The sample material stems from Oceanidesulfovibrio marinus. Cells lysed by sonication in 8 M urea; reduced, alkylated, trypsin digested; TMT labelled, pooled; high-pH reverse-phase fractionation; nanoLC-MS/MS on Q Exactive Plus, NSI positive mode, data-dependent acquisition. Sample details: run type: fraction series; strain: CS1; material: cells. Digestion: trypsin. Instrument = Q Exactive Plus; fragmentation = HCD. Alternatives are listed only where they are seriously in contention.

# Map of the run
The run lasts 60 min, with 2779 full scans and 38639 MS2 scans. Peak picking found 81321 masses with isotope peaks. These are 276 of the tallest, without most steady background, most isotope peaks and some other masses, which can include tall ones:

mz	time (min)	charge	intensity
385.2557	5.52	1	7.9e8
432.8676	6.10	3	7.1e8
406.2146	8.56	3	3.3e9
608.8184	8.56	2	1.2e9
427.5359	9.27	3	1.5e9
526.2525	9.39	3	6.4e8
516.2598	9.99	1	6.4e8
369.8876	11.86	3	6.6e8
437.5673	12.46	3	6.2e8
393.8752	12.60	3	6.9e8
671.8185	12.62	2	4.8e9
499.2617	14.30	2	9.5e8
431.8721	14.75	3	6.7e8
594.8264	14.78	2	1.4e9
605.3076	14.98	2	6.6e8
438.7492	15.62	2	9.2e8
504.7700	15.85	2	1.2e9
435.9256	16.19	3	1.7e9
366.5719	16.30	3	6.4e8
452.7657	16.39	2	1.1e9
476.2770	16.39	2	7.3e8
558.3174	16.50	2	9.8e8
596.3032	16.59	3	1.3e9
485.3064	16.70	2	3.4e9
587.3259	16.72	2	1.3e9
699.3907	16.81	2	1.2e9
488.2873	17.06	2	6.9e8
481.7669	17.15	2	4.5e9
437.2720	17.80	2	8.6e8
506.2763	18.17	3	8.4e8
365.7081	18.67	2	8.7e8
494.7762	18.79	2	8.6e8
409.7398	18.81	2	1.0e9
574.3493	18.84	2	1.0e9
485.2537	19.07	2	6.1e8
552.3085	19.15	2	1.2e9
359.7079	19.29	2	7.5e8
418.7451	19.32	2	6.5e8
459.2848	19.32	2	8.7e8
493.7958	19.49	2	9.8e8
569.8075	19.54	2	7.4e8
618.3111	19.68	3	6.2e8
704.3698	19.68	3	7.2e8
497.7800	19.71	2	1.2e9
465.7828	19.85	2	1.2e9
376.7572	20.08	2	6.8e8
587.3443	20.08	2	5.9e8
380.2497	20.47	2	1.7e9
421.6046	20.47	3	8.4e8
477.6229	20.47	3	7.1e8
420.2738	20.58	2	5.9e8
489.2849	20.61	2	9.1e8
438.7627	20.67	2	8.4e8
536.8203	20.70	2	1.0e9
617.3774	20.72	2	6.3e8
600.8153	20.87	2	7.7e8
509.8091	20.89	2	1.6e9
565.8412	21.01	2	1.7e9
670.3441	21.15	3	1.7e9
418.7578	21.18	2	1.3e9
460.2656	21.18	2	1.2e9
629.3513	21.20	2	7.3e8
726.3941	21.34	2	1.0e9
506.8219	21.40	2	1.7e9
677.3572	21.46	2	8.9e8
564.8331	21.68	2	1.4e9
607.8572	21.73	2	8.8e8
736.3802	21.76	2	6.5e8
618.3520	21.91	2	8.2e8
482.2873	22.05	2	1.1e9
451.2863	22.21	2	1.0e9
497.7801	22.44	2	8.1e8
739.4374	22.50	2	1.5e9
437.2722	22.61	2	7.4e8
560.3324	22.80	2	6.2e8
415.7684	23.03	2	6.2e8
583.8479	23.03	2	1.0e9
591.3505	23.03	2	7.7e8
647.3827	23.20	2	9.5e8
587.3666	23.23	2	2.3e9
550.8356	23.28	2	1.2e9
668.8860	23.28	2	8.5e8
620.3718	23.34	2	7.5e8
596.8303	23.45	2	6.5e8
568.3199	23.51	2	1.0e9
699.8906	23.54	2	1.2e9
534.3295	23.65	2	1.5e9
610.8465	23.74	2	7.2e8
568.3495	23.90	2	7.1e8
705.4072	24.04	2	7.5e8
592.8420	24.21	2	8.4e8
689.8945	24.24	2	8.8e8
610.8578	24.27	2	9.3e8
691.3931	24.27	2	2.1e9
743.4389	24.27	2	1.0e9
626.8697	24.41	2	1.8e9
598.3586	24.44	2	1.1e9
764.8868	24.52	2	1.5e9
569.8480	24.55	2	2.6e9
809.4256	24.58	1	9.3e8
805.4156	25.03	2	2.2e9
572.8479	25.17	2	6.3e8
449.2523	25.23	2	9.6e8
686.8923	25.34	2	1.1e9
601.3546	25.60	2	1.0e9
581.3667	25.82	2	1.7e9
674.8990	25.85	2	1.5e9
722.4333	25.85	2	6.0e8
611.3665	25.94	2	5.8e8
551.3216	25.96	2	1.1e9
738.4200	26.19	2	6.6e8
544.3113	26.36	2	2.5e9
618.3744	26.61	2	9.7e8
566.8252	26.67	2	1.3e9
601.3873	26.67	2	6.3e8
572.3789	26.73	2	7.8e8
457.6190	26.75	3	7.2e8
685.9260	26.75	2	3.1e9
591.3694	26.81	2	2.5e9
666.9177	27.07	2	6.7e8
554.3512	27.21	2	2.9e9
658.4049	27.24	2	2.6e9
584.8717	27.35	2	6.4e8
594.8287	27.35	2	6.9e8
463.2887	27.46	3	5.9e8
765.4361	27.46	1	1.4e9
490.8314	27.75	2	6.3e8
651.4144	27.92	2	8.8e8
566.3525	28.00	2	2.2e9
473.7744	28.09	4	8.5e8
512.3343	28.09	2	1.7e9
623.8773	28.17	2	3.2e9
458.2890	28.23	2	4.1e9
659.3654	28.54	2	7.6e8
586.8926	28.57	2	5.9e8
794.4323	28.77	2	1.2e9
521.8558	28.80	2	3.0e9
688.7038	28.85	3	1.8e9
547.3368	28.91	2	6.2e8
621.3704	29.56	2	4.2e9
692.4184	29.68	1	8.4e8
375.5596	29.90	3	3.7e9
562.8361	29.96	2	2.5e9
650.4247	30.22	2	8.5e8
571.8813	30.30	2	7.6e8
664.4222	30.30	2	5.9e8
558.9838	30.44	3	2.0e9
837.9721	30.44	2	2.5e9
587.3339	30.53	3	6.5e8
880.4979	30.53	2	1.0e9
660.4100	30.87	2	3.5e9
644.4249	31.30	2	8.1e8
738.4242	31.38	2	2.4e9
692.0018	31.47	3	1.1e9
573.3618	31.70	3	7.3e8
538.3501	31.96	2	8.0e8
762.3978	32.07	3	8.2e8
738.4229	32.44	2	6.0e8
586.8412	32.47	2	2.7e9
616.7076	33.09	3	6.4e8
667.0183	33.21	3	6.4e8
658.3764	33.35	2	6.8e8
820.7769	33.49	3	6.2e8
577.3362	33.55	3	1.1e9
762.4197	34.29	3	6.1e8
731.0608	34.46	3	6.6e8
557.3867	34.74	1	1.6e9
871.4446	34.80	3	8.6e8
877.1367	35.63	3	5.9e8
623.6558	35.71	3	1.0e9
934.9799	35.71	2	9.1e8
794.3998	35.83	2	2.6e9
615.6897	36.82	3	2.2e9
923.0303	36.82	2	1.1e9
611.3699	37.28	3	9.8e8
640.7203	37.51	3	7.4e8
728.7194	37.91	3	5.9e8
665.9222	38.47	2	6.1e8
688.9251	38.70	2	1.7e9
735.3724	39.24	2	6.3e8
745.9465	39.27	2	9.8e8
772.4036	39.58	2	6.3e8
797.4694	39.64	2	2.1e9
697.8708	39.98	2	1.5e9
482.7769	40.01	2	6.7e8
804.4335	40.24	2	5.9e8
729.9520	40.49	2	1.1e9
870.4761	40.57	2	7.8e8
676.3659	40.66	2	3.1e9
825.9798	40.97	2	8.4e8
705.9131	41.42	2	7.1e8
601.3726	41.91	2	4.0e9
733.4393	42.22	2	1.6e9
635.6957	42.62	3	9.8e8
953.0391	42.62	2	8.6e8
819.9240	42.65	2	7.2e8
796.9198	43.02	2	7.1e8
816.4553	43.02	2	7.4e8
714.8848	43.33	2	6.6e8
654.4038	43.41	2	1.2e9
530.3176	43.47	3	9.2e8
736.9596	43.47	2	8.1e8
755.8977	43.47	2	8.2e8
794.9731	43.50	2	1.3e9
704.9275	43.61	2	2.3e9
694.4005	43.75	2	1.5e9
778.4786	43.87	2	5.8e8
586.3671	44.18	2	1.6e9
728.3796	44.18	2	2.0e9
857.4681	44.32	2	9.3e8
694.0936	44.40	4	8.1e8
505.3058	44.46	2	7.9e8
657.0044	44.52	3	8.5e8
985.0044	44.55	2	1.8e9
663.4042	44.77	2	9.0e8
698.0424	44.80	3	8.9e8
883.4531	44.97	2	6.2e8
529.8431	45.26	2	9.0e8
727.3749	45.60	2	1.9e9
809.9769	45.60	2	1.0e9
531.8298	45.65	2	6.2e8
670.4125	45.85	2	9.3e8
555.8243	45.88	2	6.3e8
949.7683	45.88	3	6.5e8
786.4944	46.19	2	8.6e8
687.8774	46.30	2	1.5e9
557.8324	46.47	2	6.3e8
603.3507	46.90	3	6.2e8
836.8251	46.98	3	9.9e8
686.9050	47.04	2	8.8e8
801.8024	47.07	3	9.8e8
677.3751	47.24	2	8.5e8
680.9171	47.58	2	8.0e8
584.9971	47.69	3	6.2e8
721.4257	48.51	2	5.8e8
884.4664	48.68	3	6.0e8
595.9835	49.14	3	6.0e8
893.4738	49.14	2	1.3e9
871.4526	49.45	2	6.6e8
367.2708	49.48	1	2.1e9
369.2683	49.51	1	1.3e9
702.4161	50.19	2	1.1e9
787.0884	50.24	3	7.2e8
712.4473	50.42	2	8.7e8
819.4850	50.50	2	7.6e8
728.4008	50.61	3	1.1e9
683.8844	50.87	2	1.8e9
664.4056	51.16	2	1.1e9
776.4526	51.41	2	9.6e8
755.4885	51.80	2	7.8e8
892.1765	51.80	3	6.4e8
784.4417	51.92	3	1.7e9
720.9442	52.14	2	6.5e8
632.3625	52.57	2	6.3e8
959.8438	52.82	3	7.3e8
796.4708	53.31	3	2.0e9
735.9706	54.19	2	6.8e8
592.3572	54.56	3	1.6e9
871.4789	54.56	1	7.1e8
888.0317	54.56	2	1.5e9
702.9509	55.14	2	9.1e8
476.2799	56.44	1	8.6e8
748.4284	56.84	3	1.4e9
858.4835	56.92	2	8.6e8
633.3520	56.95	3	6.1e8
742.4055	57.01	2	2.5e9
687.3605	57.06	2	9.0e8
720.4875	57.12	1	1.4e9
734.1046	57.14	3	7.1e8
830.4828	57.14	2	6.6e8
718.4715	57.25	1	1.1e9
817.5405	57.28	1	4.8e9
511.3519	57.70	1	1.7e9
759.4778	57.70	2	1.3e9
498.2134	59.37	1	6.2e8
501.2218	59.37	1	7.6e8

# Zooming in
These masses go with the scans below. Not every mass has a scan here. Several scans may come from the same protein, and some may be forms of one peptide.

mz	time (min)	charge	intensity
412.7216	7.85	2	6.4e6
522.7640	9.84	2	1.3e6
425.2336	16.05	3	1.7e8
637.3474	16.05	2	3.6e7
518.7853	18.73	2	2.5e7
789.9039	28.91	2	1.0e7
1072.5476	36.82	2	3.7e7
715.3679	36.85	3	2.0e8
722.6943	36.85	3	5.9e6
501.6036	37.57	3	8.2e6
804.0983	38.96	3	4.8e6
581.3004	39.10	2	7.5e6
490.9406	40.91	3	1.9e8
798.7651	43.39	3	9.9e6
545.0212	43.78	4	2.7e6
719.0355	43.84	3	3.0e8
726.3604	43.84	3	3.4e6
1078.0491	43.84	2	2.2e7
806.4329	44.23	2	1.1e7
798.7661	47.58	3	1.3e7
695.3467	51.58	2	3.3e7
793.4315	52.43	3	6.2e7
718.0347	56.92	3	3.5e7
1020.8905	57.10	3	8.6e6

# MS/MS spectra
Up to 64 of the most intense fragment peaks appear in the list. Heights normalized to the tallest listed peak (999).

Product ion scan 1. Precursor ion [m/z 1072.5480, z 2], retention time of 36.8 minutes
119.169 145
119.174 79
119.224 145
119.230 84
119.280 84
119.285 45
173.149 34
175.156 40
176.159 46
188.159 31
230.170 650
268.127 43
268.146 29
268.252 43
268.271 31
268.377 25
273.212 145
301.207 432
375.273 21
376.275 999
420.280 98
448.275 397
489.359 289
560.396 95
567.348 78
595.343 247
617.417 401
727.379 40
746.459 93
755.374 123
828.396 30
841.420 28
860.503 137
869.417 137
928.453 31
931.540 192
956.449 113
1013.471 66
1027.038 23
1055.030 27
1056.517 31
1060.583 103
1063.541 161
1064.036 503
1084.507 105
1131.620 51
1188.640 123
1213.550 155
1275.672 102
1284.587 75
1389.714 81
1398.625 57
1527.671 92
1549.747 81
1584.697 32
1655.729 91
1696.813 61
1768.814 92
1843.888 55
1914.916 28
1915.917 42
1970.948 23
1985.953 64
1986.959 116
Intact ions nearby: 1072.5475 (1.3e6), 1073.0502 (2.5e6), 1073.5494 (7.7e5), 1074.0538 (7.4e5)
Annotated peaks: 376.275 (y1), 230.170 (intact tag), 1064.036 (prec-NH3^2), 301.207 (b1), 617.417 (y4), 448.275 (b2), 489.359 (y2), 595.343 (b3), 931.540 (y7), 1063.541 (prec-H2O^2), 1213.550 (b9), 273.212 (a1), 860.503 (y6), 869.417 (b5), 755.374 (b4), 1188.640 (y10), 956.449 (b6), 1084.507 (b8), 1060.583 (y8), 1275.672 (y11), 420.280 (a2), 560.396 (y3), 746.459 (y5), 1527.671 (b12), 1768.814 (b15), 1655.729 (b14), 1549.747 (y13), 1389.714 (y12), 567.348 (a3), 1284.587 (b10), 1013.471 (b7), 1696.813 (y14), 1398.625 (b11), 1843.888 (y15), 1131.620 (y9), 727.379 (a4), 1584.697 (b13), 928.453 (a6), 1056.517 (a8), 841.420 (a5)
Interpretation: (+229.16)-AFFC(+57.02)NSGAEANEGAIK(+229.16) - near certain

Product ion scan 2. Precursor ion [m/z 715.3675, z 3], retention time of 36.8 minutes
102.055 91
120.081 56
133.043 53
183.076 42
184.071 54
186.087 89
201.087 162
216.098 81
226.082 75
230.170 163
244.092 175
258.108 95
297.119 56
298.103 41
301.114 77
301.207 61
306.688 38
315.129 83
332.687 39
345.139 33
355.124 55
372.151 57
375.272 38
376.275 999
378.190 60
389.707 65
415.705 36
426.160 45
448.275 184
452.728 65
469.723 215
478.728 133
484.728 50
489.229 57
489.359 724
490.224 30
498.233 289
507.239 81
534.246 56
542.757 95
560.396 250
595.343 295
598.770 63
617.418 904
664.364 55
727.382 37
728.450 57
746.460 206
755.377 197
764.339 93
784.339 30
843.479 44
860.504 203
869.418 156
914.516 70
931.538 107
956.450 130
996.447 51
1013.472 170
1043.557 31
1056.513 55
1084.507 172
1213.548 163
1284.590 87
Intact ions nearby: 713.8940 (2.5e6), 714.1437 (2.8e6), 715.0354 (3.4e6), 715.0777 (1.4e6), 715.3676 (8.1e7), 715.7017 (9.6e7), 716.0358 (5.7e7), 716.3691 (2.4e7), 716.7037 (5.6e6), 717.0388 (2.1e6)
The same neutral mass as scan 1, at another charge and at about the same time. The peaks in common include that scan's b10, y1, y2, y3, y4, y5, y6 and y7.
Annotated peaks: 376.275 (y1), 617.418 (y4), 489.359 (y2), 595.343 (b3), 560.396 (y3), 746.460 (y5), 860.504 (y6), 755.377 (b4), 448.275 (b2), 244.092 (internal NE), 1084.507 (b8), 1013.472 (b7), 230.170 (intact tag), 1213.548 (b9), 201.087 (internal AE), 869.418 (b5), 956.450 (b6), 931.538 (y7), 258.108 (internal GAE), 102.055 (immonium E), 186.087 (internal AN), 1284.590 (b10), 315.129 (internal EAN), 216.098 (internal SGA), 301.114 (internal NEG), 226.082 (internal NE-H2O), 914.516 (y7-NH3), 301.207 (b1), 372.151 (internal ANEG), 728.450 (y5-H2O), 120.081 (immonium F), 297.119 (internal EAN-H2O), 1056.513 (a8), 133.043 (immonium C(cam)), 996.447 (b7-NH3), 843.479 (y6-NH3), 183.076 (internal AE-H2O), 727.382 (a4), 345.139 (internal SGAE), 1043.557 (y8-NH3)
Interpretation: (+229.16)-AFFC(+57.02)NSGAEANEGAIK(+229.16) - near certain

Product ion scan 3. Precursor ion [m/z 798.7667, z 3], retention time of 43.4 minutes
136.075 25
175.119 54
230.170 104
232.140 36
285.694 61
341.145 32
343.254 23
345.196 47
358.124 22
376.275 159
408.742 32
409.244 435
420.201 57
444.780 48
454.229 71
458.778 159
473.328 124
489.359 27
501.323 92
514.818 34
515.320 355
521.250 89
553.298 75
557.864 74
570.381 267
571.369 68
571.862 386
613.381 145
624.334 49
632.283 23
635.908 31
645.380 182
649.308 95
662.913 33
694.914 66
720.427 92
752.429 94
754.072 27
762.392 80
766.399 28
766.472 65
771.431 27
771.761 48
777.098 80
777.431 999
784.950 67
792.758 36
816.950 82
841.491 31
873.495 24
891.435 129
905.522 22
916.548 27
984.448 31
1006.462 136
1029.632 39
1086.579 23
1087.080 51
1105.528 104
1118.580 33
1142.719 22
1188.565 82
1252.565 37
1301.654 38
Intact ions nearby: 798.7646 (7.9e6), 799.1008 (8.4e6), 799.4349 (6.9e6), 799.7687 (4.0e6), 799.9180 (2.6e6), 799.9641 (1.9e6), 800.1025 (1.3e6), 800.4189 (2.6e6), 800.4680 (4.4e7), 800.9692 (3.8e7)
Annotated peaks: 777.431 (prec-CH4SO^3), 409.244 (b3^2), 571.862 (b6^2), 515.320 (b5^2), 645.380 (b7^2), 458.778 (b4^2), 1006.462 (y9), 891.435 (y8), 1105.528 (y10), 230.170 (intact tag), 649.308 (y6), 752.429 (b9^2), 521.250 (y5), 1188.565 (y11-CH4SO), 816.950 (b10^2), 762.392 (y7), 694.914 (b8^2), 420.201 (y4), 175.119 (y1), 345.196 (b1), 1029.632 (b5), 1301.654 (y12-CH4SO), 1252.565 (y11), 792.758 (prec-H2O^3), 232.140 (y2), 916.548 (b4), 873.495 (b11^2), 632.283 (y6-NH3), 1142.719 (b6)
Interpretation: (+229.16)-DK(+229.16)DVLLM(+15.99)VDEIQTGMGR - near certain

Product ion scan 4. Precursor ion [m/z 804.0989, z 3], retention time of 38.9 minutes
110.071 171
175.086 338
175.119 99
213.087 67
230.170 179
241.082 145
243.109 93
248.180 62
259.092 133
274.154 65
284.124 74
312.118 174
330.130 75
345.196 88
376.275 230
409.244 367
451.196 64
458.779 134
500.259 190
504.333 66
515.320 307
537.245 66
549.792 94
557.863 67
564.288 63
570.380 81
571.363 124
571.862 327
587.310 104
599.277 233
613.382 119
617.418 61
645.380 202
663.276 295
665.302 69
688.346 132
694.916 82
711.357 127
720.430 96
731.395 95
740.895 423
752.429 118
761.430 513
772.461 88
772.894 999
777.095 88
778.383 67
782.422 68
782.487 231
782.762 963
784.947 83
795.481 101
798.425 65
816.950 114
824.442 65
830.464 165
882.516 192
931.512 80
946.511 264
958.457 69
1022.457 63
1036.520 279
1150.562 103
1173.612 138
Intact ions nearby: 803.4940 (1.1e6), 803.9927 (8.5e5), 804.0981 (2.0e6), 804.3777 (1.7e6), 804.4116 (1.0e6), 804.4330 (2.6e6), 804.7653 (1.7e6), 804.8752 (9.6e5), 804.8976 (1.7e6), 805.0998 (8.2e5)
Compared with scan 3, this peptide measures about 16.00 Da heavier. Shared peaks include scan 3's b4^2, b5^2, b6^2, b7^2, b8^2, b9^2, b10^2 and y1. Shifted by that mass: scan 3's y5 to 537.245, y6 to 665.302, y7 to 778.383, y9 to 1022.457.
Annotated peaks: 782.762 (prec-CH4SO^3), 409.244 (b3^2), 571.862 (b6^2), 515.320 (b5^2), 645.380 (b7^2), 230.170 (intact tag), 458.779 (b4^2), 752.429 (b9^2), 816.950 (b10^2), 175.119 (y1), 345.196 (b1), 694.916 (b8^2), 958.457 (y9-CH4SO), 665.302 (y6), 778.383 (y7), 537.245 (y5), 798.425 (prec-NH3^3), 1022.457 (y9)
Interpretation: (+229.16)-DK(+229.16)DVLLM(+15.99)VDEIQTGM(+15.99)GR - near certain

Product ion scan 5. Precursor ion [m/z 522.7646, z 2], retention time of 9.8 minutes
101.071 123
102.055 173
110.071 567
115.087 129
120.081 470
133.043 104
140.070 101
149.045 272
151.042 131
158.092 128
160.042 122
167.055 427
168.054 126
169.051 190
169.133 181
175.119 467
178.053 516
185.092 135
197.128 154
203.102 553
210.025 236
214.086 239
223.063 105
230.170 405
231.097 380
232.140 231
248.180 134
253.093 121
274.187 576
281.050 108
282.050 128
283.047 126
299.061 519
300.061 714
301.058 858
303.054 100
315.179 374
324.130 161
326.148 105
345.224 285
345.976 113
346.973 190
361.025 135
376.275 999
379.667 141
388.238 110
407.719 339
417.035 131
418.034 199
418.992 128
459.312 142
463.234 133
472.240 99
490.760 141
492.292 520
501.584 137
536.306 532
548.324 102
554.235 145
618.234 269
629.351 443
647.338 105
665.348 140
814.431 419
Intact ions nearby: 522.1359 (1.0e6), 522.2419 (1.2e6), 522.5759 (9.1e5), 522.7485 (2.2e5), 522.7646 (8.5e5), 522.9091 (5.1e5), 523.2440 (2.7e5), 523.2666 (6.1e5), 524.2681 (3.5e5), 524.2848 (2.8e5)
Annotated peaks: 110.071 (immonium H), 203.102 (a2), 492.292 (y4), 120.081 (immonium F), 175.119 (y1), 629.351 (y5), 814.431 (y7), 231.097 (b2), 315.179 (y5^2), 407.719 (y7^2), 345.224 (y3), 232.140 (y2), 102.055 (immonium E), 463.234 (y8-H2O^2), 158.092 (y1-NH3), 101.071 (immonium Q), 472.240 (y8^2)
Interpretation: TEGQHFLGR - near certain

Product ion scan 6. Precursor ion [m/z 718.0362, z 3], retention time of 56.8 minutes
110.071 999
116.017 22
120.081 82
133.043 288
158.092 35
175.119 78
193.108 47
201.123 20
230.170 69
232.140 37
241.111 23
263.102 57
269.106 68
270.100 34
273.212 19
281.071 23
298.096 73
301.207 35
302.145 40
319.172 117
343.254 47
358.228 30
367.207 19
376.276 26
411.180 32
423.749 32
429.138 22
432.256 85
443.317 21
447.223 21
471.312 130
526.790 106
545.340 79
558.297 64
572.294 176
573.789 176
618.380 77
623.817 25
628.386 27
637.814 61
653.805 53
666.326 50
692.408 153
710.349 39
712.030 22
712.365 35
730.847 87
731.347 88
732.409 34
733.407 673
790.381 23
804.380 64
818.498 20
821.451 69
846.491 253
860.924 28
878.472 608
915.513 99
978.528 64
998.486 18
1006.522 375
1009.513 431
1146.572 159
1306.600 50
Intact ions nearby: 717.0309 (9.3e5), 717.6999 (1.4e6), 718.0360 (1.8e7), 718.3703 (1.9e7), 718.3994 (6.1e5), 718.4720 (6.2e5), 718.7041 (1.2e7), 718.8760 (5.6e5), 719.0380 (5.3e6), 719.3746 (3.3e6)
Annotated peaks: 110.071 (immonium H), 733.407 (b5), 878.472 (y8), 1009.513 (y9), 1006.522 (b7), 133.043 (immonium C(cam)), 846.491 (b6), 572.294 (b8^2), 573.789 (y10^2), 1146.572 (y10), 692.408 (y6), 471.312 (b3), 319.172 (y3), 731.347 (b11^2+i), 730.847 (b11^2), 432.256 (y4), 120.081 (immonium F), 545.340 (y5), 175.119 (y1), 618.380 (b4), 298.096 (internal C(+57.02)H), 821.451 (y7), 230.170 (intact tag), 269.106 (internal HM), 978.528 (a7), 804.380 (b12^2), 637.814 (b9^2), 263.102 (internal FD), 653.805 (y11^2), 666.326 (b10^2), 1306.600 (y11), 302.145 (y3-NH3), 710.349 (y12^2), 232.140 (y2), 712.365 (prec-H2O^3+i), 158.092 (y1-NH3), 301.207 (b1), 270.100 (internal C(+57.02)H-CO), 411.180 (internal IC(+57.02)H), 358.228 (b2), 860.924 (b13^2), 241.111 (internal HM-CO), 712.030 (prec-H2O^3), 429.138 (internal C(+57.02)HM), 447.223 (internal GEFL), 443.317 (a3), 201.123 (internal IS), 818.498 (a6), 273.212 (a1)
Interpretation: (+229.16)-AGLFDIC(+57.02)HMGEFLISGR - near certain

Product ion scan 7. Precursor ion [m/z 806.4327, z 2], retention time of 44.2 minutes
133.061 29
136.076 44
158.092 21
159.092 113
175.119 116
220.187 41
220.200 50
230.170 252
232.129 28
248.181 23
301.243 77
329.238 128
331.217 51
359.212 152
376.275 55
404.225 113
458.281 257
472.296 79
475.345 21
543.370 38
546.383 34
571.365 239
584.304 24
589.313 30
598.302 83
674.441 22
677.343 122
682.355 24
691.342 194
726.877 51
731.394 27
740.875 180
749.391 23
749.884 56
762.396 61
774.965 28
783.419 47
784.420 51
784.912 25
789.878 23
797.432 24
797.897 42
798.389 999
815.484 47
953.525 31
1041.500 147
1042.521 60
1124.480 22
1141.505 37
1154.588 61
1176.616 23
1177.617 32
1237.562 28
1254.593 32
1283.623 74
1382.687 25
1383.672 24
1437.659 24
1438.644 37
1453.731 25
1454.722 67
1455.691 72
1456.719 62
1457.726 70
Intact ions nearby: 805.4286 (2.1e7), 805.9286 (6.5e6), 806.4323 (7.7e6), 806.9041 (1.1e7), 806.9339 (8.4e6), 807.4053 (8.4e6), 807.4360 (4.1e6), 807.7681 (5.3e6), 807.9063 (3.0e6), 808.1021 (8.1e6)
Annotated peaks: 458.281 (b2), 230.170 (intact tag), 571.365 (b3), 1041.500 (y9), 329.238 (b1), 175.119 (y1), 404.225 (y4), 301.243 (a1), 1283.623 (y11), 1154.588 (y10), 815.484 (b5), 136.076 (immonium Y), 543.370 (a3), 797.432 (prec-H2O^2), 158.092 (y1-NH3)
Interpretation: (+229.16)-VELPFYTEGTAR - near certain

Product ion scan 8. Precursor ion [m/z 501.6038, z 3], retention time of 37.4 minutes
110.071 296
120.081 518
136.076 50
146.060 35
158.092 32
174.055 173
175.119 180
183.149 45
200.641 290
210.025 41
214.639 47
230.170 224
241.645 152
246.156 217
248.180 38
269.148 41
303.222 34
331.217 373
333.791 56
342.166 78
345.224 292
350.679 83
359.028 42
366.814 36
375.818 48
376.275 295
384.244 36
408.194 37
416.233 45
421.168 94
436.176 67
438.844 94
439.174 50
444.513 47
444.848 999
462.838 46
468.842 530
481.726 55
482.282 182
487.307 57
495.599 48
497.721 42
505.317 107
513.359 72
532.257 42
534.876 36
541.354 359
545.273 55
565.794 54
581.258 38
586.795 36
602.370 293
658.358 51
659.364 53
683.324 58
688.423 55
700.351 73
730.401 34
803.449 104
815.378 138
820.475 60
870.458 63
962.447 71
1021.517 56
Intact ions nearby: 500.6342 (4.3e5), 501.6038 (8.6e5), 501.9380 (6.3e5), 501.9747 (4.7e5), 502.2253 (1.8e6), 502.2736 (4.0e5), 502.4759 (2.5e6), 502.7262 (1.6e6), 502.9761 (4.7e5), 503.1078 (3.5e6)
Annotated peaks: 120.081 (immonium F), 331.217 (b1), 541.354 (b3), 110.071 (immonium H), 345.224 (y3), 230.170 (intact tag), 246.156 (y2), 482.282 (y4), 175.119 (y1), 241.645 (y4^2), 815.378 (y6), 803.449 (b5), 350.679 (y5^2), 342.166 (y5-NH3^2), 700.351 (y5), 513.359 (a3), 962.447 (y7), 683.324 (y5-NH3), 1021.517 (b6), 688.423 (b4), 481.726 (y7^2), 495.599 (prec-H2O^3), 408.194 (y6^2), 586.795 (y9^2), 303.222 (a1), 158.092 (y1-NH3)
Interpretation: (+229.16)-TPLFDW(+31.99)HVAR - very likely

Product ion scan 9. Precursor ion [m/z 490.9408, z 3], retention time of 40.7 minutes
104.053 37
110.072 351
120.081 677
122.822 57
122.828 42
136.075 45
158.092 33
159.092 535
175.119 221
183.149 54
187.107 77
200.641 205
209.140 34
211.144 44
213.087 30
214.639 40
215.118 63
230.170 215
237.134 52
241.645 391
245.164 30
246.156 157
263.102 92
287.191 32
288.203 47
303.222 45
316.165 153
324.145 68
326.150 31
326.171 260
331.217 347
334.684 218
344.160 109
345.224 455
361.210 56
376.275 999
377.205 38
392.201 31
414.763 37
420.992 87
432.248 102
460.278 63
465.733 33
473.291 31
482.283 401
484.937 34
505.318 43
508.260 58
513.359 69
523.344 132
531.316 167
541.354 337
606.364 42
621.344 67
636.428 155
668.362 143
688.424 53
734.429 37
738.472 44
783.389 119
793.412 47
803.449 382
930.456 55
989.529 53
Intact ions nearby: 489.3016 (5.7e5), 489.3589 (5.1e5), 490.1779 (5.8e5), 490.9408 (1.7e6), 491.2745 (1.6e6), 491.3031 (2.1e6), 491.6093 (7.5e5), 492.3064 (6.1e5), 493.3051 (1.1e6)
Compared with scan 8, the neutral mass is about 31.99 Da lighter. The peaks in common include scan 8's b3, b4, b5, y1, y2, y3, y4 and y4^2. Shifted by that mass, divided by the ion's charge: that scan's b6 to 989.529, y5 to 668.362, y5^2 to 334.684, y6 to 783.389, y6^2 to 392.201.
Annotated peaks: 120.081 (immonium F), 159.092 (immonium W), 345.224 (y3), 482.283 (y4), 241.645 (y4^2), 803.449 (b5), 110.072 (immonium H), 331.217 (b1), 541.354 (b3), 326.171 (y5-NH3^2), 175.119 (y1), 334.684 (y5^2), 230.170 (intact tag), 246.156 (y2), 668.362 (y5), 523.344 (b3-H2O), 783.389 (y6), 263.102 (internal FD), 513.359 (a3), 324.145 (internal WH), 930.456 (y7), 183.149 (internal PL-CO), 989.529 (b6), 688.424 (b4), 237.134 (internal HV), 303.222 (a1), 211.144 (internal PL), 209.140 (internal HV-CO), 484.937 (prec-H2O^3), 158.092 (y1-NH3), 465.733 (y7^2), 392.201 (y6^2)
Interpretation: (+229.16)-TPLFDWHVAR - near certain

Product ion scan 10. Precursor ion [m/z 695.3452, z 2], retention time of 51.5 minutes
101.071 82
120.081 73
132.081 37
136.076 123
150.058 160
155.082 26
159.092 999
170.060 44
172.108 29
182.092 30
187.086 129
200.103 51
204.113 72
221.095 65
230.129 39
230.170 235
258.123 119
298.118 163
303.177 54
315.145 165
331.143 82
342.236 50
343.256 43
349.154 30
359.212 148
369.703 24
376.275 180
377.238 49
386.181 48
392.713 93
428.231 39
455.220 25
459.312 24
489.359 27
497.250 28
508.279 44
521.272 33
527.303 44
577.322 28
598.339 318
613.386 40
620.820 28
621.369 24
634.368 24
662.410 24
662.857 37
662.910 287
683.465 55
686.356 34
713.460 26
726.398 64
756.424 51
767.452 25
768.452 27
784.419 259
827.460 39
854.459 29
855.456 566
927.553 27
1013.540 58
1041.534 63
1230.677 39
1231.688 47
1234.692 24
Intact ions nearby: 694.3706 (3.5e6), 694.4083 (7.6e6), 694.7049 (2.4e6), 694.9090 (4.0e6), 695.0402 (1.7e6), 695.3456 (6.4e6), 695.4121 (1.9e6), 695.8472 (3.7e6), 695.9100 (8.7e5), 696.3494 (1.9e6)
Annotated peaks: 159.092 (immonium W), 855.456 (b6), 598.339 (b4), 784.419 (b5), 230.170 (intact tag), 315.145 (internal WQ), 150.058 (y1), 359.212 (b1), 258.123 (internal AW), 331.143 (y3-H2O), 101.071 (immonium Q), 221.095 (y2), 1041.534 (b7), 1013.540 (a7), 200.103 (internal QA), 756.424 (a5), 386.181 (internal AWQ), 527.303 (b3), 230.129 (internal AW-CO), 827.460 (a6), 349.154 (y3), 172.108 (internal QA-CO), 497.250 (internal PAAWA)
Interpretation: (+229.16)-EPAAWAWQAM - near certain

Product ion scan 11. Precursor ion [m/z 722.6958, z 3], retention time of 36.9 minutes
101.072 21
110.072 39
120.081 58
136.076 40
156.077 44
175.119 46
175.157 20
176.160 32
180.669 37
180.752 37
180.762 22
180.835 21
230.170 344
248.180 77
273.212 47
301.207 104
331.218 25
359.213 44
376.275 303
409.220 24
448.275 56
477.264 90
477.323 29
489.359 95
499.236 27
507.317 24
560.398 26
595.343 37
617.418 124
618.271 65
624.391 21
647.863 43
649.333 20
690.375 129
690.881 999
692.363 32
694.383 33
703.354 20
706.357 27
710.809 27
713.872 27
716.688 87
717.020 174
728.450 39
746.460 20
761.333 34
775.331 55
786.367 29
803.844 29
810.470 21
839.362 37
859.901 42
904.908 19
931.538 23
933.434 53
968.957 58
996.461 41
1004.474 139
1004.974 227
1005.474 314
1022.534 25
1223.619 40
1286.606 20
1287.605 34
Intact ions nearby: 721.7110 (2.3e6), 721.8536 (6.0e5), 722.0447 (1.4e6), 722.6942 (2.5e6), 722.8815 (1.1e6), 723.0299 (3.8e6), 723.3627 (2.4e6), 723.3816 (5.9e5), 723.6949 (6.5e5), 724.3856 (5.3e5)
Against scan 1, this peptide measures about 21.98 Da heavier. Shared peaks include scan 1's b2, b3, y1, y2, y3, y4, y5 and y7.
Annotated peaks: 230.170 (intact tag), 376.275 (y1), 717.020 (prec-NH3^3), 617.418 (y4), 301.207 (b1), 489.359 (y2), 716.688 (prec-H2O^3), 120.081 (immonium F), 448.275 (b2), 933.434 (y15^2), 273.212 (a1), 859.901 (y14^2), 728.450 (y5-H2O), 595.343 (b3), 786.367 (y13^2), 706.357 (y12^2), 560.398 (y3), 931.538 (y7), 649.333 (y11^2), 746.460 (y5)
Interpretation: (+229.16)-AFFC(+57.02)NSGAEANEGAIK(+229.16) + a sodium ion in place of a proton (+21.982 Da) (site open) - very likely

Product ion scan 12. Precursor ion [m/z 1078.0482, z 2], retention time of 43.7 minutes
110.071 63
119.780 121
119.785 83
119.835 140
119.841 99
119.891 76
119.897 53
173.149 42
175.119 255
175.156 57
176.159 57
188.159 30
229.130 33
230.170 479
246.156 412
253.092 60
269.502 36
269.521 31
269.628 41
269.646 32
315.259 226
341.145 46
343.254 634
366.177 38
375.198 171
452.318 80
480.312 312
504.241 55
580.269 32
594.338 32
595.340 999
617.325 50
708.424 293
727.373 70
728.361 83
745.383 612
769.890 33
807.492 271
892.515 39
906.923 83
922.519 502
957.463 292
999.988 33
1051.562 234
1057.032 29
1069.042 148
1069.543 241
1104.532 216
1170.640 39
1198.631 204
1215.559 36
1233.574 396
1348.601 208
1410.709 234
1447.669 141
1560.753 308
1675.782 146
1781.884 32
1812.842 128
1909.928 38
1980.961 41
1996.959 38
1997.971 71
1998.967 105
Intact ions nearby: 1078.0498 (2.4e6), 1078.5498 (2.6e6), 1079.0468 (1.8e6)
Annotated peaks: 595.340 (b3), 343.254 (b1), 745.383 (y6), 922.519 (b6), 230.170 (intact tag), 246.156 (y2), 1233.574 (y10), 480.312 (b2), 1560.753 (y13), 708.424 (b4), 957.463 (y8), 807.492 (b5), 175.119 (y1), 1069.543 (prec-H2O^2+i), 1051.562 (b7), 1410.709 (b10), 315.259 (a1), 1104.532 (y9), 1348.601 (y11), 1198.631 (b8), 375.198 (y3), 1069.042 (prec-H2O^2), 1675.782 (y14), 1447.669 (y12), 1812.842 (y15), 906.923 (y15^2), 728.361 (y6-NH3), 452.318 (a2), 727.373 (y6-H2O), 110.071 (immonium H), 253.092 (internal HD), 504.241 (y4), 617.325 (y5), 341.145 (internal PDQ), 1980.961 (b15), 1170.640 (a8), 366.177 (internal HDL), 1909.928 (b14), 1215.559 (y10-H2O), 229.130 (y2-NH3), 769.890 (b11^2)
Interpretation: (+229.16)-LHDLVDEFPDQLEEAR - near certain

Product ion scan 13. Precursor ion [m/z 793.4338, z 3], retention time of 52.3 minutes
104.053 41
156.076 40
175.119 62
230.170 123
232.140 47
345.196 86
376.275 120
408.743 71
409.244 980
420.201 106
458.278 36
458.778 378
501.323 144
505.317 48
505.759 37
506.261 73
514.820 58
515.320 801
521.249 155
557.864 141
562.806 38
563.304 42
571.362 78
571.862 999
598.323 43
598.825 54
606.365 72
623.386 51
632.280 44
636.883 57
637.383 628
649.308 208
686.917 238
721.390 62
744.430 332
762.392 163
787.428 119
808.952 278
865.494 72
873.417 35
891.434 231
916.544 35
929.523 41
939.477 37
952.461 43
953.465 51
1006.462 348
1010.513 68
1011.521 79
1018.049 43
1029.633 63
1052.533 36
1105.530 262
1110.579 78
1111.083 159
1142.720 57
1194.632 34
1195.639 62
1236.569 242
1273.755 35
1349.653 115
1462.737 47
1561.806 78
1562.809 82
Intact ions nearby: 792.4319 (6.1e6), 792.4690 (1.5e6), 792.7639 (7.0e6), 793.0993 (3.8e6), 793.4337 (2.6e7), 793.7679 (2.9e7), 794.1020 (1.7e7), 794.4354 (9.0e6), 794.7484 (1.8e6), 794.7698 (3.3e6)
Against scan 3, this peptide measures about 16.00 Da lighter. The peaks in common include scan 3's y2, y4, y5, y6, y7, y8, y9 and y10. Shifted by that mass, divided by the ion's charge: scan 3's b7^2 to 637.383, b8^2 to 686.917, b9^2 to 744.430, b10^2 to 808.952, b11^2 to 865.494.
Annotated peaks: 571.862 (b6^2), 409.244 (b3^2), 515.320 (b5^2), 637.383 (b7^2), 458.778 (b4^2), 1006.462 (y9), 744.430 (b9^2), 808.952 (b10^2), 1105.530 (y10), 1236.569 (y11), 686.917 (b8^2), 891.434 (y8), 649.308 (y6), 762.392 (y7), 521.249 (y5), 230.170 (intact tag), 787.428 (prec-H2O^3), 1349.653 (y12), 420.201 (y4), 345.196 (b1), 1562.809 (y14+i), 1561.806 (y14), 865.494 (b11^2), 1029.633 (b5), 175.119 (y1), 1142.720 (b6), 1462.737 (y13), 232.140 (y2), 632.280 (y6-NH3), 104.053 (immonium M), 929.523 (b12^2), 873.417 (y8-H2O), 1273.755 (b7), 916.544 (b4)
Interpretation: (+229.16)-DK(+229.16)DVLLMVDEIQTGMGR - near certain

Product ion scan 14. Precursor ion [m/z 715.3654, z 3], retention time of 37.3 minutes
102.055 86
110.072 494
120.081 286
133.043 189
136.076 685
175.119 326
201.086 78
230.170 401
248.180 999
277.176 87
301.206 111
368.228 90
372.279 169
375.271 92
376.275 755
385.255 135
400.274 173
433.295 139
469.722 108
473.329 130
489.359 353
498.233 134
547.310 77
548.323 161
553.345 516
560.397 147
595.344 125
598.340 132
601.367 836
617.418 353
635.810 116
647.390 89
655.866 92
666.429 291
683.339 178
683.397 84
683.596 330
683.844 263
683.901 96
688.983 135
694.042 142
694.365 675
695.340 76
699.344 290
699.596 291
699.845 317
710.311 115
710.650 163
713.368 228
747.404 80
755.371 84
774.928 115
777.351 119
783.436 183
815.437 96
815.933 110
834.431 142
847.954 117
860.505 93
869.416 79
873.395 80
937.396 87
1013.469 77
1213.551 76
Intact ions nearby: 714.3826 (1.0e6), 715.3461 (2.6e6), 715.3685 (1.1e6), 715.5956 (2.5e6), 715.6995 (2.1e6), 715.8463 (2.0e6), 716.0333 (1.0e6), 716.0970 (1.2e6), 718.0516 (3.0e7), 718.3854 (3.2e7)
The same precursor as scan 2. Shared peaks include that scan's b5, b7, b9, y1, y2, y3, y4 and y6.
Annotated peaks: 376.275 (y1), 230.170 (intact tag), 617.418 (y4), 489.359 (y2), 120.081 (immonium F), 133.043 (immonium C(cam)), 560.397 (y3), 595.344 (b3), 301.206 (b1), 860.505 (y6), 102.055 (immonium E), 755.371 (b4), 869.416 (b5), 1013.469 (b7), 1213.551 (b9)
Interpretation: (+229.16)-AFFC(+57.02)NSGAEANEGAIK(+229.16) - near certain

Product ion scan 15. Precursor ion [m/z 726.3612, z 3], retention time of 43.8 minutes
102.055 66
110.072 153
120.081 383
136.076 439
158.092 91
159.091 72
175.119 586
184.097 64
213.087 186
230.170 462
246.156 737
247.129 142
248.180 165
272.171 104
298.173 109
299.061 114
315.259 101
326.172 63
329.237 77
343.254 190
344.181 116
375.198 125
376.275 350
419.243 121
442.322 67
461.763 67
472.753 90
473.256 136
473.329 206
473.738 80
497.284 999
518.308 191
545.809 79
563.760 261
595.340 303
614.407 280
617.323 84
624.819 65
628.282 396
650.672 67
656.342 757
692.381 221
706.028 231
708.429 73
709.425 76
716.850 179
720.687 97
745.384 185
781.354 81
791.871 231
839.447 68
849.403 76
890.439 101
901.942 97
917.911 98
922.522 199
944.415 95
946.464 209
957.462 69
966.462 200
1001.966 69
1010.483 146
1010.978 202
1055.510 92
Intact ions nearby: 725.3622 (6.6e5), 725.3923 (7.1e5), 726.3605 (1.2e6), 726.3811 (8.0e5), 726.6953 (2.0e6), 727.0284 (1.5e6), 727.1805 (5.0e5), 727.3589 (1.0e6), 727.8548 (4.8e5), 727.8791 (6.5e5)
Relative to scan 12, the neutral mass is about 21.98 Da heavier. Shared peaks include that scan's b4, b6, y1, y2, y3, y5, y6 and y8. Moved by the same mass, divided by the ion's charge: scan 12's y15^2 to 917.911.
Annotated peaks: 246.156 (y2), 175.119 (y1), 230.170 (intact tag), 628.282 (y10^2), 120.081 (immonium F), 595.340 (b3), 791.871 (y13^2), 966.462 (b14^2), 922.522 (b6), 343.254 (b1), 745.384 (y6), 716.850 (b10^2), 110.072 (immonium H), 375.198 (y3), 298.173 (b3^2), 315.259 (a1), 917.911 (y15^2), 720.687 (prec-NH3^3), 901.942 (b13^2), 158.092 (y1-NH3), 617.323 (y5), 708.429 (b4), 957.462 (y8), 461.763 (b6^2), 102.055 (immonium E)
Interpretation: (+229.16)-LHDLVDEFPDQLEEAR with a sodium ion in place of a proton (+21.982 Da); the site is not settled - very likely

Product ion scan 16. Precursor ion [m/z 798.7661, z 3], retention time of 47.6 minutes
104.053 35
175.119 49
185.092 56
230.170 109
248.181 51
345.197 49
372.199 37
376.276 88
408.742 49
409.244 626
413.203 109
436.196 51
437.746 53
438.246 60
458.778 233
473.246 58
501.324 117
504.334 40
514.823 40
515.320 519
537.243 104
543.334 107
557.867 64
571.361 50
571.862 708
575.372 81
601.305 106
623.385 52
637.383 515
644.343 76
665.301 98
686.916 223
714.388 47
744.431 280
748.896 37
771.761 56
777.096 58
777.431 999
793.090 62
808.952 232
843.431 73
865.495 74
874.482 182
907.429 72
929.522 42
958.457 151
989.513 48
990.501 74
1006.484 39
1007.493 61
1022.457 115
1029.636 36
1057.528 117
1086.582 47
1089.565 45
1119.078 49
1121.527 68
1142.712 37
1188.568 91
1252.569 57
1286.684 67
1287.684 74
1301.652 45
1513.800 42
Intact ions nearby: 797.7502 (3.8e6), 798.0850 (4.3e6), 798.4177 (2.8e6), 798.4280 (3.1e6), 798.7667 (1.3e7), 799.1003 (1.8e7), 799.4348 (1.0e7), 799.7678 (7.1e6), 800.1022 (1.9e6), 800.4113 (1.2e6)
Same precursor as scan 3, but 4 min later. A modification may sit on another residue here, which would move the fragments between the two sites. Recurring here: that scan's b3^2, b4^2, b5, b5^2, b6, b6^2, y1 and y11.
Annotated peaks: 777.431 (prec-CH4SO^3), 571.862 (b6^2), 409.244 (b3^2), 515.320 (b5^2), 637.383 (b7^2), 744.431 (b9^2), 458.778 (b4^2), 808.952 (b10^2), 686.916 (b8^2), 958.457 (y9-CH4SO), 1057.528 (y10-CH4SO), 1022.457 (y9), 230.170 (intact tag), 601.305 (y6-CH4SO), 537.243 (y5), 665.301 (y6), 1188.568 (y11-CH4SO), 865.495 (b11^2), 843.431 (y8-CH4SO), 907.429 (y8), 1121.527 (y10), 793.090 (prec-NH3^3), 473.246 (y5-CH4SO), 1252.569 (y11), 436.196 (y4), 175.119 (y1), 345.197 (b1), 714.388 (y7-CH4SO), 1301.652 (y12-CH4SO), 1513.800 (y14-CH4SO), 929.522 (b12^2), 1142.712 (b6), 372.199 (y4-CH4SO), 1029.636 (b5), 104.053 (immonium M)
Interpretation: (+229.16)-DK(+229.16)DVLLMVDEIQTGM(+15.99)GR - near certain

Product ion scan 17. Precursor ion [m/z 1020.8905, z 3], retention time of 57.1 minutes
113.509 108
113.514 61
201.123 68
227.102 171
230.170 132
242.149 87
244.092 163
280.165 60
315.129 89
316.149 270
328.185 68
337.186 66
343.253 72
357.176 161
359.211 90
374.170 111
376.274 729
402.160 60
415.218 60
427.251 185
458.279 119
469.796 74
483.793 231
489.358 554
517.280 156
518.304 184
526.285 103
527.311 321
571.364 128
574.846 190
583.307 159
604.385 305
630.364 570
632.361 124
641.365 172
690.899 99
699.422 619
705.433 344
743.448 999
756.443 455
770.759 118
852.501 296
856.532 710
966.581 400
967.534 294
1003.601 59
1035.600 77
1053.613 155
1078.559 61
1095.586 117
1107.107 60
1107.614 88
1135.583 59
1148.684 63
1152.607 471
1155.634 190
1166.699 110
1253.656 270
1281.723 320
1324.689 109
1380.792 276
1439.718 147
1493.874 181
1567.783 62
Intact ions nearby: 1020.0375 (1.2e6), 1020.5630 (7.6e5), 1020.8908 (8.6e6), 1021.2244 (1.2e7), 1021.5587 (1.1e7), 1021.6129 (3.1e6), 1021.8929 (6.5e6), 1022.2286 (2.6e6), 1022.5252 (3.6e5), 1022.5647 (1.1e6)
Annotated peaks: 376.274 (y1), 699.422 (b4), 489.358 (y2), 1152.607 (y8), 756.443 (b5), 966.581 (b7), 705.433 (y4), 1281.723 (b10), 604.385 (y3), 852.501 (y5), 967.534 (y6), 1380.792 (b11), 1253.656 (y9), 316.149 (internal SLD), 1493.874 (b12), 244.092 (internal QD), 357.176 (internal DLQ), 1053.613 (b8), 1439.718 (y11), 230.170 (intact tag), 571.364 (b3), 458.279 (b2), 1095.586 (y7), 1166.699 (b9), 1324.689 (y10), 526.285 (internal PLSLD), 315.129 (internal QDA), 242.149 (internal LQ), 1035.600 (b8-H2O), 343.253 (b1), 201.123 (internal LS), 328.185 (internal LDV), 1148.684 (b9-H2O), 1567.783 (y12), 1078.559 (y7-NH3), 402.160 (internal TGQD), 415.218 (internal SLDV), 1135.583 (y8-NH3)
Interpretation: (+229.16)-IDLQGPLSLDVLQDATGQDFTDLK(+229.16) - near certain

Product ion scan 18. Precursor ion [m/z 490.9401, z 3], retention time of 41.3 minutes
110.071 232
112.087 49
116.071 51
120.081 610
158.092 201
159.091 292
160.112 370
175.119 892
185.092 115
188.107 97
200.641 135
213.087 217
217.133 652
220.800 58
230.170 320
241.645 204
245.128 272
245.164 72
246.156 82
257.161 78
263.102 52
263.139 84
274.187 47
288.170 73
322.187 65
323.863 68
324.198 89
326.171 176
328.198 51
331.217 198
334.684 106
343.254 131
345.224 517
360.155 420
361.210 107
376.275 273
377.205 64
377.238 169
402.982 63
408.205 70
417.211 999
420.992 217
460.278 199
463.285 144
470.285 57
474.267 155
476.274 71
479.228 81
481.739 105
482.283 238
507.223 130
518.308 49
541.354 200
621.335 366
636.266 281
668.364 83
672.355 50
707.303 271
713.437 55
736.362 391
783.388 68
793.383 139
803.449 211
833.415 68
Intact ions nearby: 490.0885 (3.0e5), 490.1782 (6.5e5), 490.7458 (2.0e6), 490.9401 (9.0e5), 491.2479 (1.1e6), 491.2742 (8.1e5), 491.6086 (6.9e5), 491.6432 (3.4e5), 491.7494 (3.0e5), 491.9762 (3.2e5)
Same precursor as scan 9. Recurring here: that scan's y1, y2, y3, y4, y4^2, y5, y5^2 and y6.
Annotated peaks: 175.119 (y1), 120.081 (immonium F), 345.224 (y3), 230.170 (intact tag), 159.091 (immonium W), 482.283 (y4), 110.071 (immonium H), 803.449 (b5), 241.645 (y4^2), 158.092 (y1-NH3), 541.354 (b3), 331.217 (b1), 326.171 (y5-NH3^2), 334.684 (y5^2), 668.364 (y5), 246.156 (y2), 783.388 (y6), 328.198 (y3-NH3), 112.087 (immonium R-NH3)
Interpretation: (+229.16)-TPLFDWHVAR - near certain

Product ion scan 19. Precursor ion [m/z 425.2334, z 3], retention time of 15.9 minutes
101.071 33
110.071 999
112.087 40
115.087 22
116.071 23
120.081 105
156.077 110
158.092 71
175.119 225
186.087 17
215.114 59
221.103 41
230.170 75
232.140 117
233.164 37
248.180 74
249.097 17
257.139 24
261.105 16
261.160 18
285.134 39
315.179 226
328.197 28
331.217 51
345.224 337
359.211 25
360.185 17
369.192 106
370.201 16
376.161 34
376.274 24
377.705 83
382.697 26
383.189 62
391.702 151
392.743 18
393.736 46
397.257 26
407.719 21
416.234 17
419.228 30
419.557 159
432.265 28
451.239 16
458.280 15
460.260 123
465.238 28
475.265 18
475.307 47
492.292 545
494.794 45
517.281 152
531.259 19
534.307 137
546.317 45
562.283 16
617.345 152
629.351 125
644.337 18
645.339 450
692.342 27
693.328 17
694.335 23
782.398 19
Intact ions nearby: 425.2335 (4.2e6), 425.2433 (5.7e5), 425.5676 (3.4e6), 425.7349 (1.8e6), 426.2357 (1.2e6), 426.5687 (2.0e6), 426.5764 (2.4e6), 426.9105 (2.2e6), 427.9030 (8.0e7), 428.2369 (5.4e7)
Against scan 5, this peptide measures about 229.16 Da heavier. The peaks in common include that scan's y1, y2, y3, y4, y5, y5^2 and y7^2. Moved by the same mass: that scan's b2 to 460.260.
Annotated peaks: 110.071 (immonium H), 492.292 (y4), 645.339 (b4), 345.224 (y3), 315.179 (y5^2), 175.119 (y1), 419.557 (prec-NH3^3), 517.281 (b3), 617.345 (a4), 391.702 (b5^2), 629.351 (y5), 460.260 (b2), 232.140 (y2), 120.081 (immonium F), 230.170 (intact tag), 158.092 (y1-NH3), 383.189 (b5-NH3^2), 215.114 (y2-NH3), 331.217 (b1), 112.087 (immonium R-NH3), 285.134 (internal HF), 233.164 (internal FL-CO), 101.071 (immonium Q), 419.228 (prec-H2O^3), 432.265 (a2), 465.238 (b6^2), 328.197 (y3-NH3), 382.697 (b5-H2O^2), 257.139 (internal HF-CO), 407.719 (y7^2), 782.398 (b5), 475.265 (y4-NH3), 261.160 (internal FL), 186.087 (internal GQ)
Interpretation: (+229.16)-TEGQHFLGR - near certain

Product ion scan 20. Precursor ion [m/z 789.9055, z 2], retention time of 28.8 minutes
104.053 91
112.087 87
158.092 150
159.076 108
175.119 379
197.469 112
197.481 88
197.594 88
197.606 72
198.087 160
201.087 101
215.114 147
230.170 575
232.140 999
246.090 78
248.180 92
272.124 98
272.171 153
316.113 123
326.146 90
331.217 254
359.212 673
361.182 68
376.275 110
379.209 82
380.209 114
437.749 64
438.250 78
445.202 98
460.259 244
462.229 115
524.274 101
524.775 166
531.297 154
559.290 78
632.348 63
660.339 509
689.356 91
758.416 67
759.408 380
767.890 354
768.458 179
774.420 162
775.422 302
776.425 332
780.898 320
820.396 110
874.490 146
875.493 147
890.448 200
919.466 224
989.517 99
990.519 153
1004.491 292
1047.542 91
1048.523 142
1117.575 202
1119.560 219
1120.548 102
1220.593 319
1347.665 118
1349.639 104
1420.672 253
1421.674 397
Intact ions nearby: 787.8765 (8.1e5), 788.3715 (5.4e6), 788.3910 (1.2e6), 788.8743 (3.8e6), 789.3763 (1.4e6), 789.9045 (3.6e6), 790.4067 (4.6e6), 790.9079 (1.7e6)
Annotated peaks: 232.140 (y2), 359.212 (b1), 230.170 (intact tag), 660.339 (b4), 759.408 (b5), 175.119 (y1), 780.898 (prec-H2O^2), 1220.593 (y11), 1004.491 (b7), 331.217 (a1), 460.259 (b2), 919.466 (y8), 1117.575 (b8), 890.448 (b6), 531.297 (b3), 158.092 (y1-NH3), 215.114 (y2-NH3), 1347.665 (b10), 462.229 (y4), 820.396 (y7), 201.087 (internal AE), 445.202 (y4-NH3), 104.053 (immonium M), 689.356 (y6), 112.087 (immonium R-NH3), 246.090 (internal MN), 361.182 (y3), 632.348 (a4)
Interpretation: (+229.16)-ETAEVMNITEGR - near certain

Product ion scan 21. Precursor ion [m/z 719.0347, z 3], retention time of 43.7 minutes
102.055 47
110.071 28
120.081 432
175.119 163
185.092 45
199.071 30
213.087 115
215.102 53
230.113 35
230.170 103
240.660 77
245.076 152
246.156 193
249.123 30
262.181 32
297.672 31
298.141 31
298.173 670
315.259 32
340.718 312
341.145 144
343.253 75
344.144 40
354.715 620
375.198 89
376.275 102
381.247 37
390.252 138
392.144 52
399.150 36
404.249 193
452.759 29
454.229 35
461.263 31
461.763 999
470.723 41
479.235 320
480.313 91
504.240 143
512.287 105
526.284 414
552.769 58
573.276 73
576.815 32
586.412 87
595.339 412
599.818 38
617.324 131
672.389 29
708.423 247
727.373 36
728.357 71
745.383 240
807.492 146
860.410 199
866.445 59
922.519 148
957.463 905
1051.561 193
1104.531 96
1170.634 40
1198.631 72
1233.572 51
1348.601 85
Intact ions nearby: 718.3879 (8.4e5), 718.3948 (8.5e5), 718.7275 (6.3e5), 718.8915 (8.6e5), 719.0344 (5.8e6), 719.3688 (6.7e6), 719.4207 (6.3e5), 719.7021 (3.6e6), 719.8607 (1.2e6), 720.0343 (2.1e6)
The same neutral mass as scan 12, in a different charge state and at about the same time. Shared peaks include scan 12's y3, y4, y5, y6, y8, y9, y10 and y11.
Annotated peaks: 461.763 (b6^2), 957.463 (y8), 298.173 (b3^2), 354.715 (b4^2), 120.081 (immonium F), 526.284 (b7^2), 595.339 (b3), 479.235 (y8^2), 708.423 (b4), 745.383 (y6), 860.410 (y7), 1051.561 (b7), 246.156 (y2), 404.249 (b5^2), 175.119 (y1), 245.076 (internal DE), 922.519 (b6), 807.492 (b5), 341.145 (internal PDQ), 504.240 (y4), 617.324 (y5), 213.087 (internal PD), 230.170 (intact tag), 1104.531 (y9), 480.313 (b2), 375.198 (y3), 1348.601 (y11), 240.660 (b2^2), 343.253 (b1), 1198.631 (b8), 728.357 (y6-NH3), 552.769 (y9^2), 215.102 (internal VD), 392.144 (internal DEF), 1233.572 (y10), 102.055 (immonium E), 185.092 (internal PD-CO), 470.723 (y8-NH3^2), 1170.634 (a8), 344.144 (internal VDE), 599.818 (b8^2), 727.373 (y6-H2O), 454.229 (internal PDQL), 315.259 (a1), 452.759 (b6-H2O^2), 110.071 (immonium H)
Interpretation: (+229.16)-LHDLVDEFPDQLEEAR - near certain

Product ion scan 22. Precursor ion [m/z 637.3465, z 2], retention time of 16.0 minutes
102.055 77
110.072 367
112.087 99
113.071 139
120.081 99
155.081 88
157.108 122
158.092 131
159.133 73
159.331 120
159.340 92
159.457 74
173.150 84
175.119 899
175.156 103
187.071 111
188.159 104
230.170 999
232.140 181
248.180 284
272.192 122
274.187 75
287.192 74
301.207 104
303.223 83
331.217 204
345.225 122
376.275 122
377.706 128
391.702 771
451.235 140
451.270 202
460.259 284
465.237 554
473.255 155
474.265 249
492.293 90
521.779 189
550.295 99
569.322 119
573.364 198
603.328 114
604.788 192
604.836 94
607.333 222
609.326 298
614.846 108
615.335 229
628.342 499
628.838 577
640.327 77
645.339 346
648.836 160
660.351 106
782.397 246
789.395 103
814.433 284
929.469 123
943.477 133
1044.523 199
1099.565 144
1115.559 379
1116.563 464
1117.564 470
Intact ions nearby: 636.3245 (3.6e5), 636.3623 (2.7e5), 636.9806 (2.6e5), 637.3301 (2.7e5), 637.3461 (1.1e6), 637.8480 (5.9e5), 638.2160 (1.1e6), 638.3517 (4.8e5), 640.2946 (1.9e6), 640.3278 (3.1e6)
The same neutral mass as scan 19, in a different charge state and at about the same time. The peaks in common include that scan's b4, b5, b5^2, b6^2, y1, y2, y3 and y4.
Annotated peaks: 230.170 (intact tag), 175.119 (y1), 391.702 (b5^2), 628.838 (prec-NH3^2), 465.237 (b6^2), 628.342 (prec-H2O^2), 110.072 (immonium H), 645.339 (b4), 460.259 (b2), 814.433 (y7), 782.397 (b5), 331.217 (b1), 521.779 (b7^2), 232.140 (y2), 1099.565 (b8), 943.477 (y8), 158.092 (y1-NH3), 929.469 (b6), 345.225 (y3), 157.108 (y1-H2O), 187.071 (internal EG), 112.087 (immonium R-NH3), 550.295 (b8^2), 120.081 (immonium F), 492.293 (y4), 303.223 (a1), 102.055 (immonium E)
Interpretation: (+229.16)-TEGQHFLGR - near certain

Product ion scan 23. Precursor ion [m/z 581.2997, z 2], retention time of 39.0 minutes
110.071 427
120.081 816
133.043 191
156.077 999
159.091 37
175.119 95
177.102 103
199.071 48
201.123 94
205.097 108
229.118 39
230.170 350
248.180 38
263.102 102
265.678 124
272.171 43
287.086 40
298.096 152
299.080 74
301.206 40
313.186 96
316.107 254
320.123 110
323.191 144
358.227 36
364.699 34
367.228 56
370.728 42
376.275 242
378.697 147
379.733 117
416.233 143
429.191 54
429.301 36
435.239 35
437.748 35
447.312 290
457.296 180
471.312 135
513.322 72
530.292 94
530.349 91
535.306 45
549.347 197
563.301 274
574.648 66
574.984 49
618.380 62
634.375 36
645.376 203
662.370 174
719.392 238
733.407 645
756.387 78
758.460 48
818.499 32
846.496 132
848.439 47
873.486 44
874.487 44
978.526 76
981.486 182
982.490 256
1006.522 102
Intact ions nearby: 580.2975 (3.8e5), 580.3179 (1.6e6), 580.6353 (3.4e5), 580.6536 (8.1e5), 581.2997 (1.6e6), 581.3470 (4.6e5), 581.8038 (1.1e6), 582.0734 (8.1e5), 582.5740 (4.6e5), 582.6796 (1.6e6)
Relative to scan 6, this peptide measures about 990.50 Da lighter. Shared peaks include scan 6's b1, b2, b3, b4, b5, b6 and b7. Moved by the same mass: scan 6's y11 to 316.107 (y2 here).
Annotated peaks: 156.077 (y1), 120.081 (immonium F), 733.407 (b5), 110.071 (immonium H), 230.170 (intact tag), 316.107 (y2), 133.043 (immonium C(cam)), 298.096 (y2-H2O), 471.312 (b3), 846.496 (b6), 1006.522 (b7), 978.526 (a7), 618.380 (b4), 429.191 (y3), 301.206 (b1), 358.227 (b2), 818.499 (a6)
Interpretation: (+229.16)-AGLFDIC(+57.02)H - near certain

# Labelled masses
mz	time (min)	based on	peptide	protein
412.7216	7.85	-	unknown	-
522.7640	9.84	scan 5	TEGQHFLGR	argD
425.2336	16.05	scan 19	(+229.16)-TEGQHFLGR	argD
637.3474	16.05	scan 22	(+229.16)-TEGQHFLGR	argD
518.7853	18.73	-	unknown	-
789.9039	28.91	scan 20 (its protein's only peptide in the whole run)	(+229.16)-ETAEVMNITEGR	RNA polymerase sigma factor (A0A6P1ZDP3) (rests on one peptide)
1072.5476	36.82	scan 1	(+229.16)-AFFC(+57.02)NSGAEANEGAIK(+229.16)	argD
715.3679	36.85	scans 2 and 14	(+229.16)-AFFC(+57.02)NSGAEANEGAIK(+229.16)	argD
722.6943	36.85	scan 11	(+229.16)-AFFC(+57.02)NSGAEANEGAIK(+229.16) with a sodium ion in place of a proton (+21.982 Da); the site is not settled	argD
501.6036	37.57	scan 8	(+229.16)-TPLFDW(+31.99)HVAR	gcvT
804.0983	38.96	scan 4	(+229.16)-DK(+229.16)DVLLM(+15.99)VDEIQTGM(+15.99)GR	argD
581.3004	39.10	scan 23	(+229.16)-AGLFDIC(+57.02)H	gcvT
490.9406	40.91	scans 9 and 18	(+229.16)-TPLFDWHVAR	gcvT
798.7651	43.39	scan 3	(+229.16)-DK(+229.16)DVLLM(+15.99)VDEIQTGMGR	argD
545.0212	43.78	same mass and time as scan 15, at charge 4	(+229.16)-LHDLVDEFPDQLEEAR plus a sodium ion in place of a proton (+21.982 Da), site not determined	argD
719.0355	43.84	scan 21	(+229.16)-LHDLVDEFPDQLEEAR	argD
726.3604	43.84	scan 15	(+229.16)-LHDLVDEFPDQLEEAR and a sodium ion in place of a proton (+21.982 Da), position not fixed by the fragments	argD
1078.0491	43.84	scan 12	(+229.16)-LHDLVDEFPDQLEEAR	argD
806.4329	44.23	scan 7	(+229.16)-VELPFYTEGTAR	gcvT
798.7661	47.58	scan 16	(+229.16)-DK(+229.16)DVLLMVDEIQTGM(+15.99)GR	argD
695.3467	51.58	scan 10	(+229.16)-EPAAWAWQAM	argD
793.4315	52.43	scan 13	(+229.16)-DK(+229.16)DVLLMVDEIQTGMGR	argD
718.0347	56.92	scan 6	(+229.16)-AGLFDIC(+57.02)HMGEFLISGR	gcvT
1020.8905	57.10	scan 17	(+229.16)-IDLQGPLSLDVLQDATGQDFTDLK(+229.16)	gcvT

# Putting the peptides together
- Scans 1, 2, 3, 4, 5, 10, 11, 12, 13, 14, 15, 16, 19, 21 and 22: 5 peptides of Acetylornithine aminotransferase (argD, A0A6P1ZEB4). These scans cover residues 101-116, 217-233, 312-336 and 348-357 of its 398 residues.
- Scans 6, 7, 8, 9, 17, 18 and 23: 5 peptides of aminomethyltransferase (gcvT, A0ABX6NC04). These scans cover residues 7-16, 46-62, 149-172 and 349-360 of its 364 residues.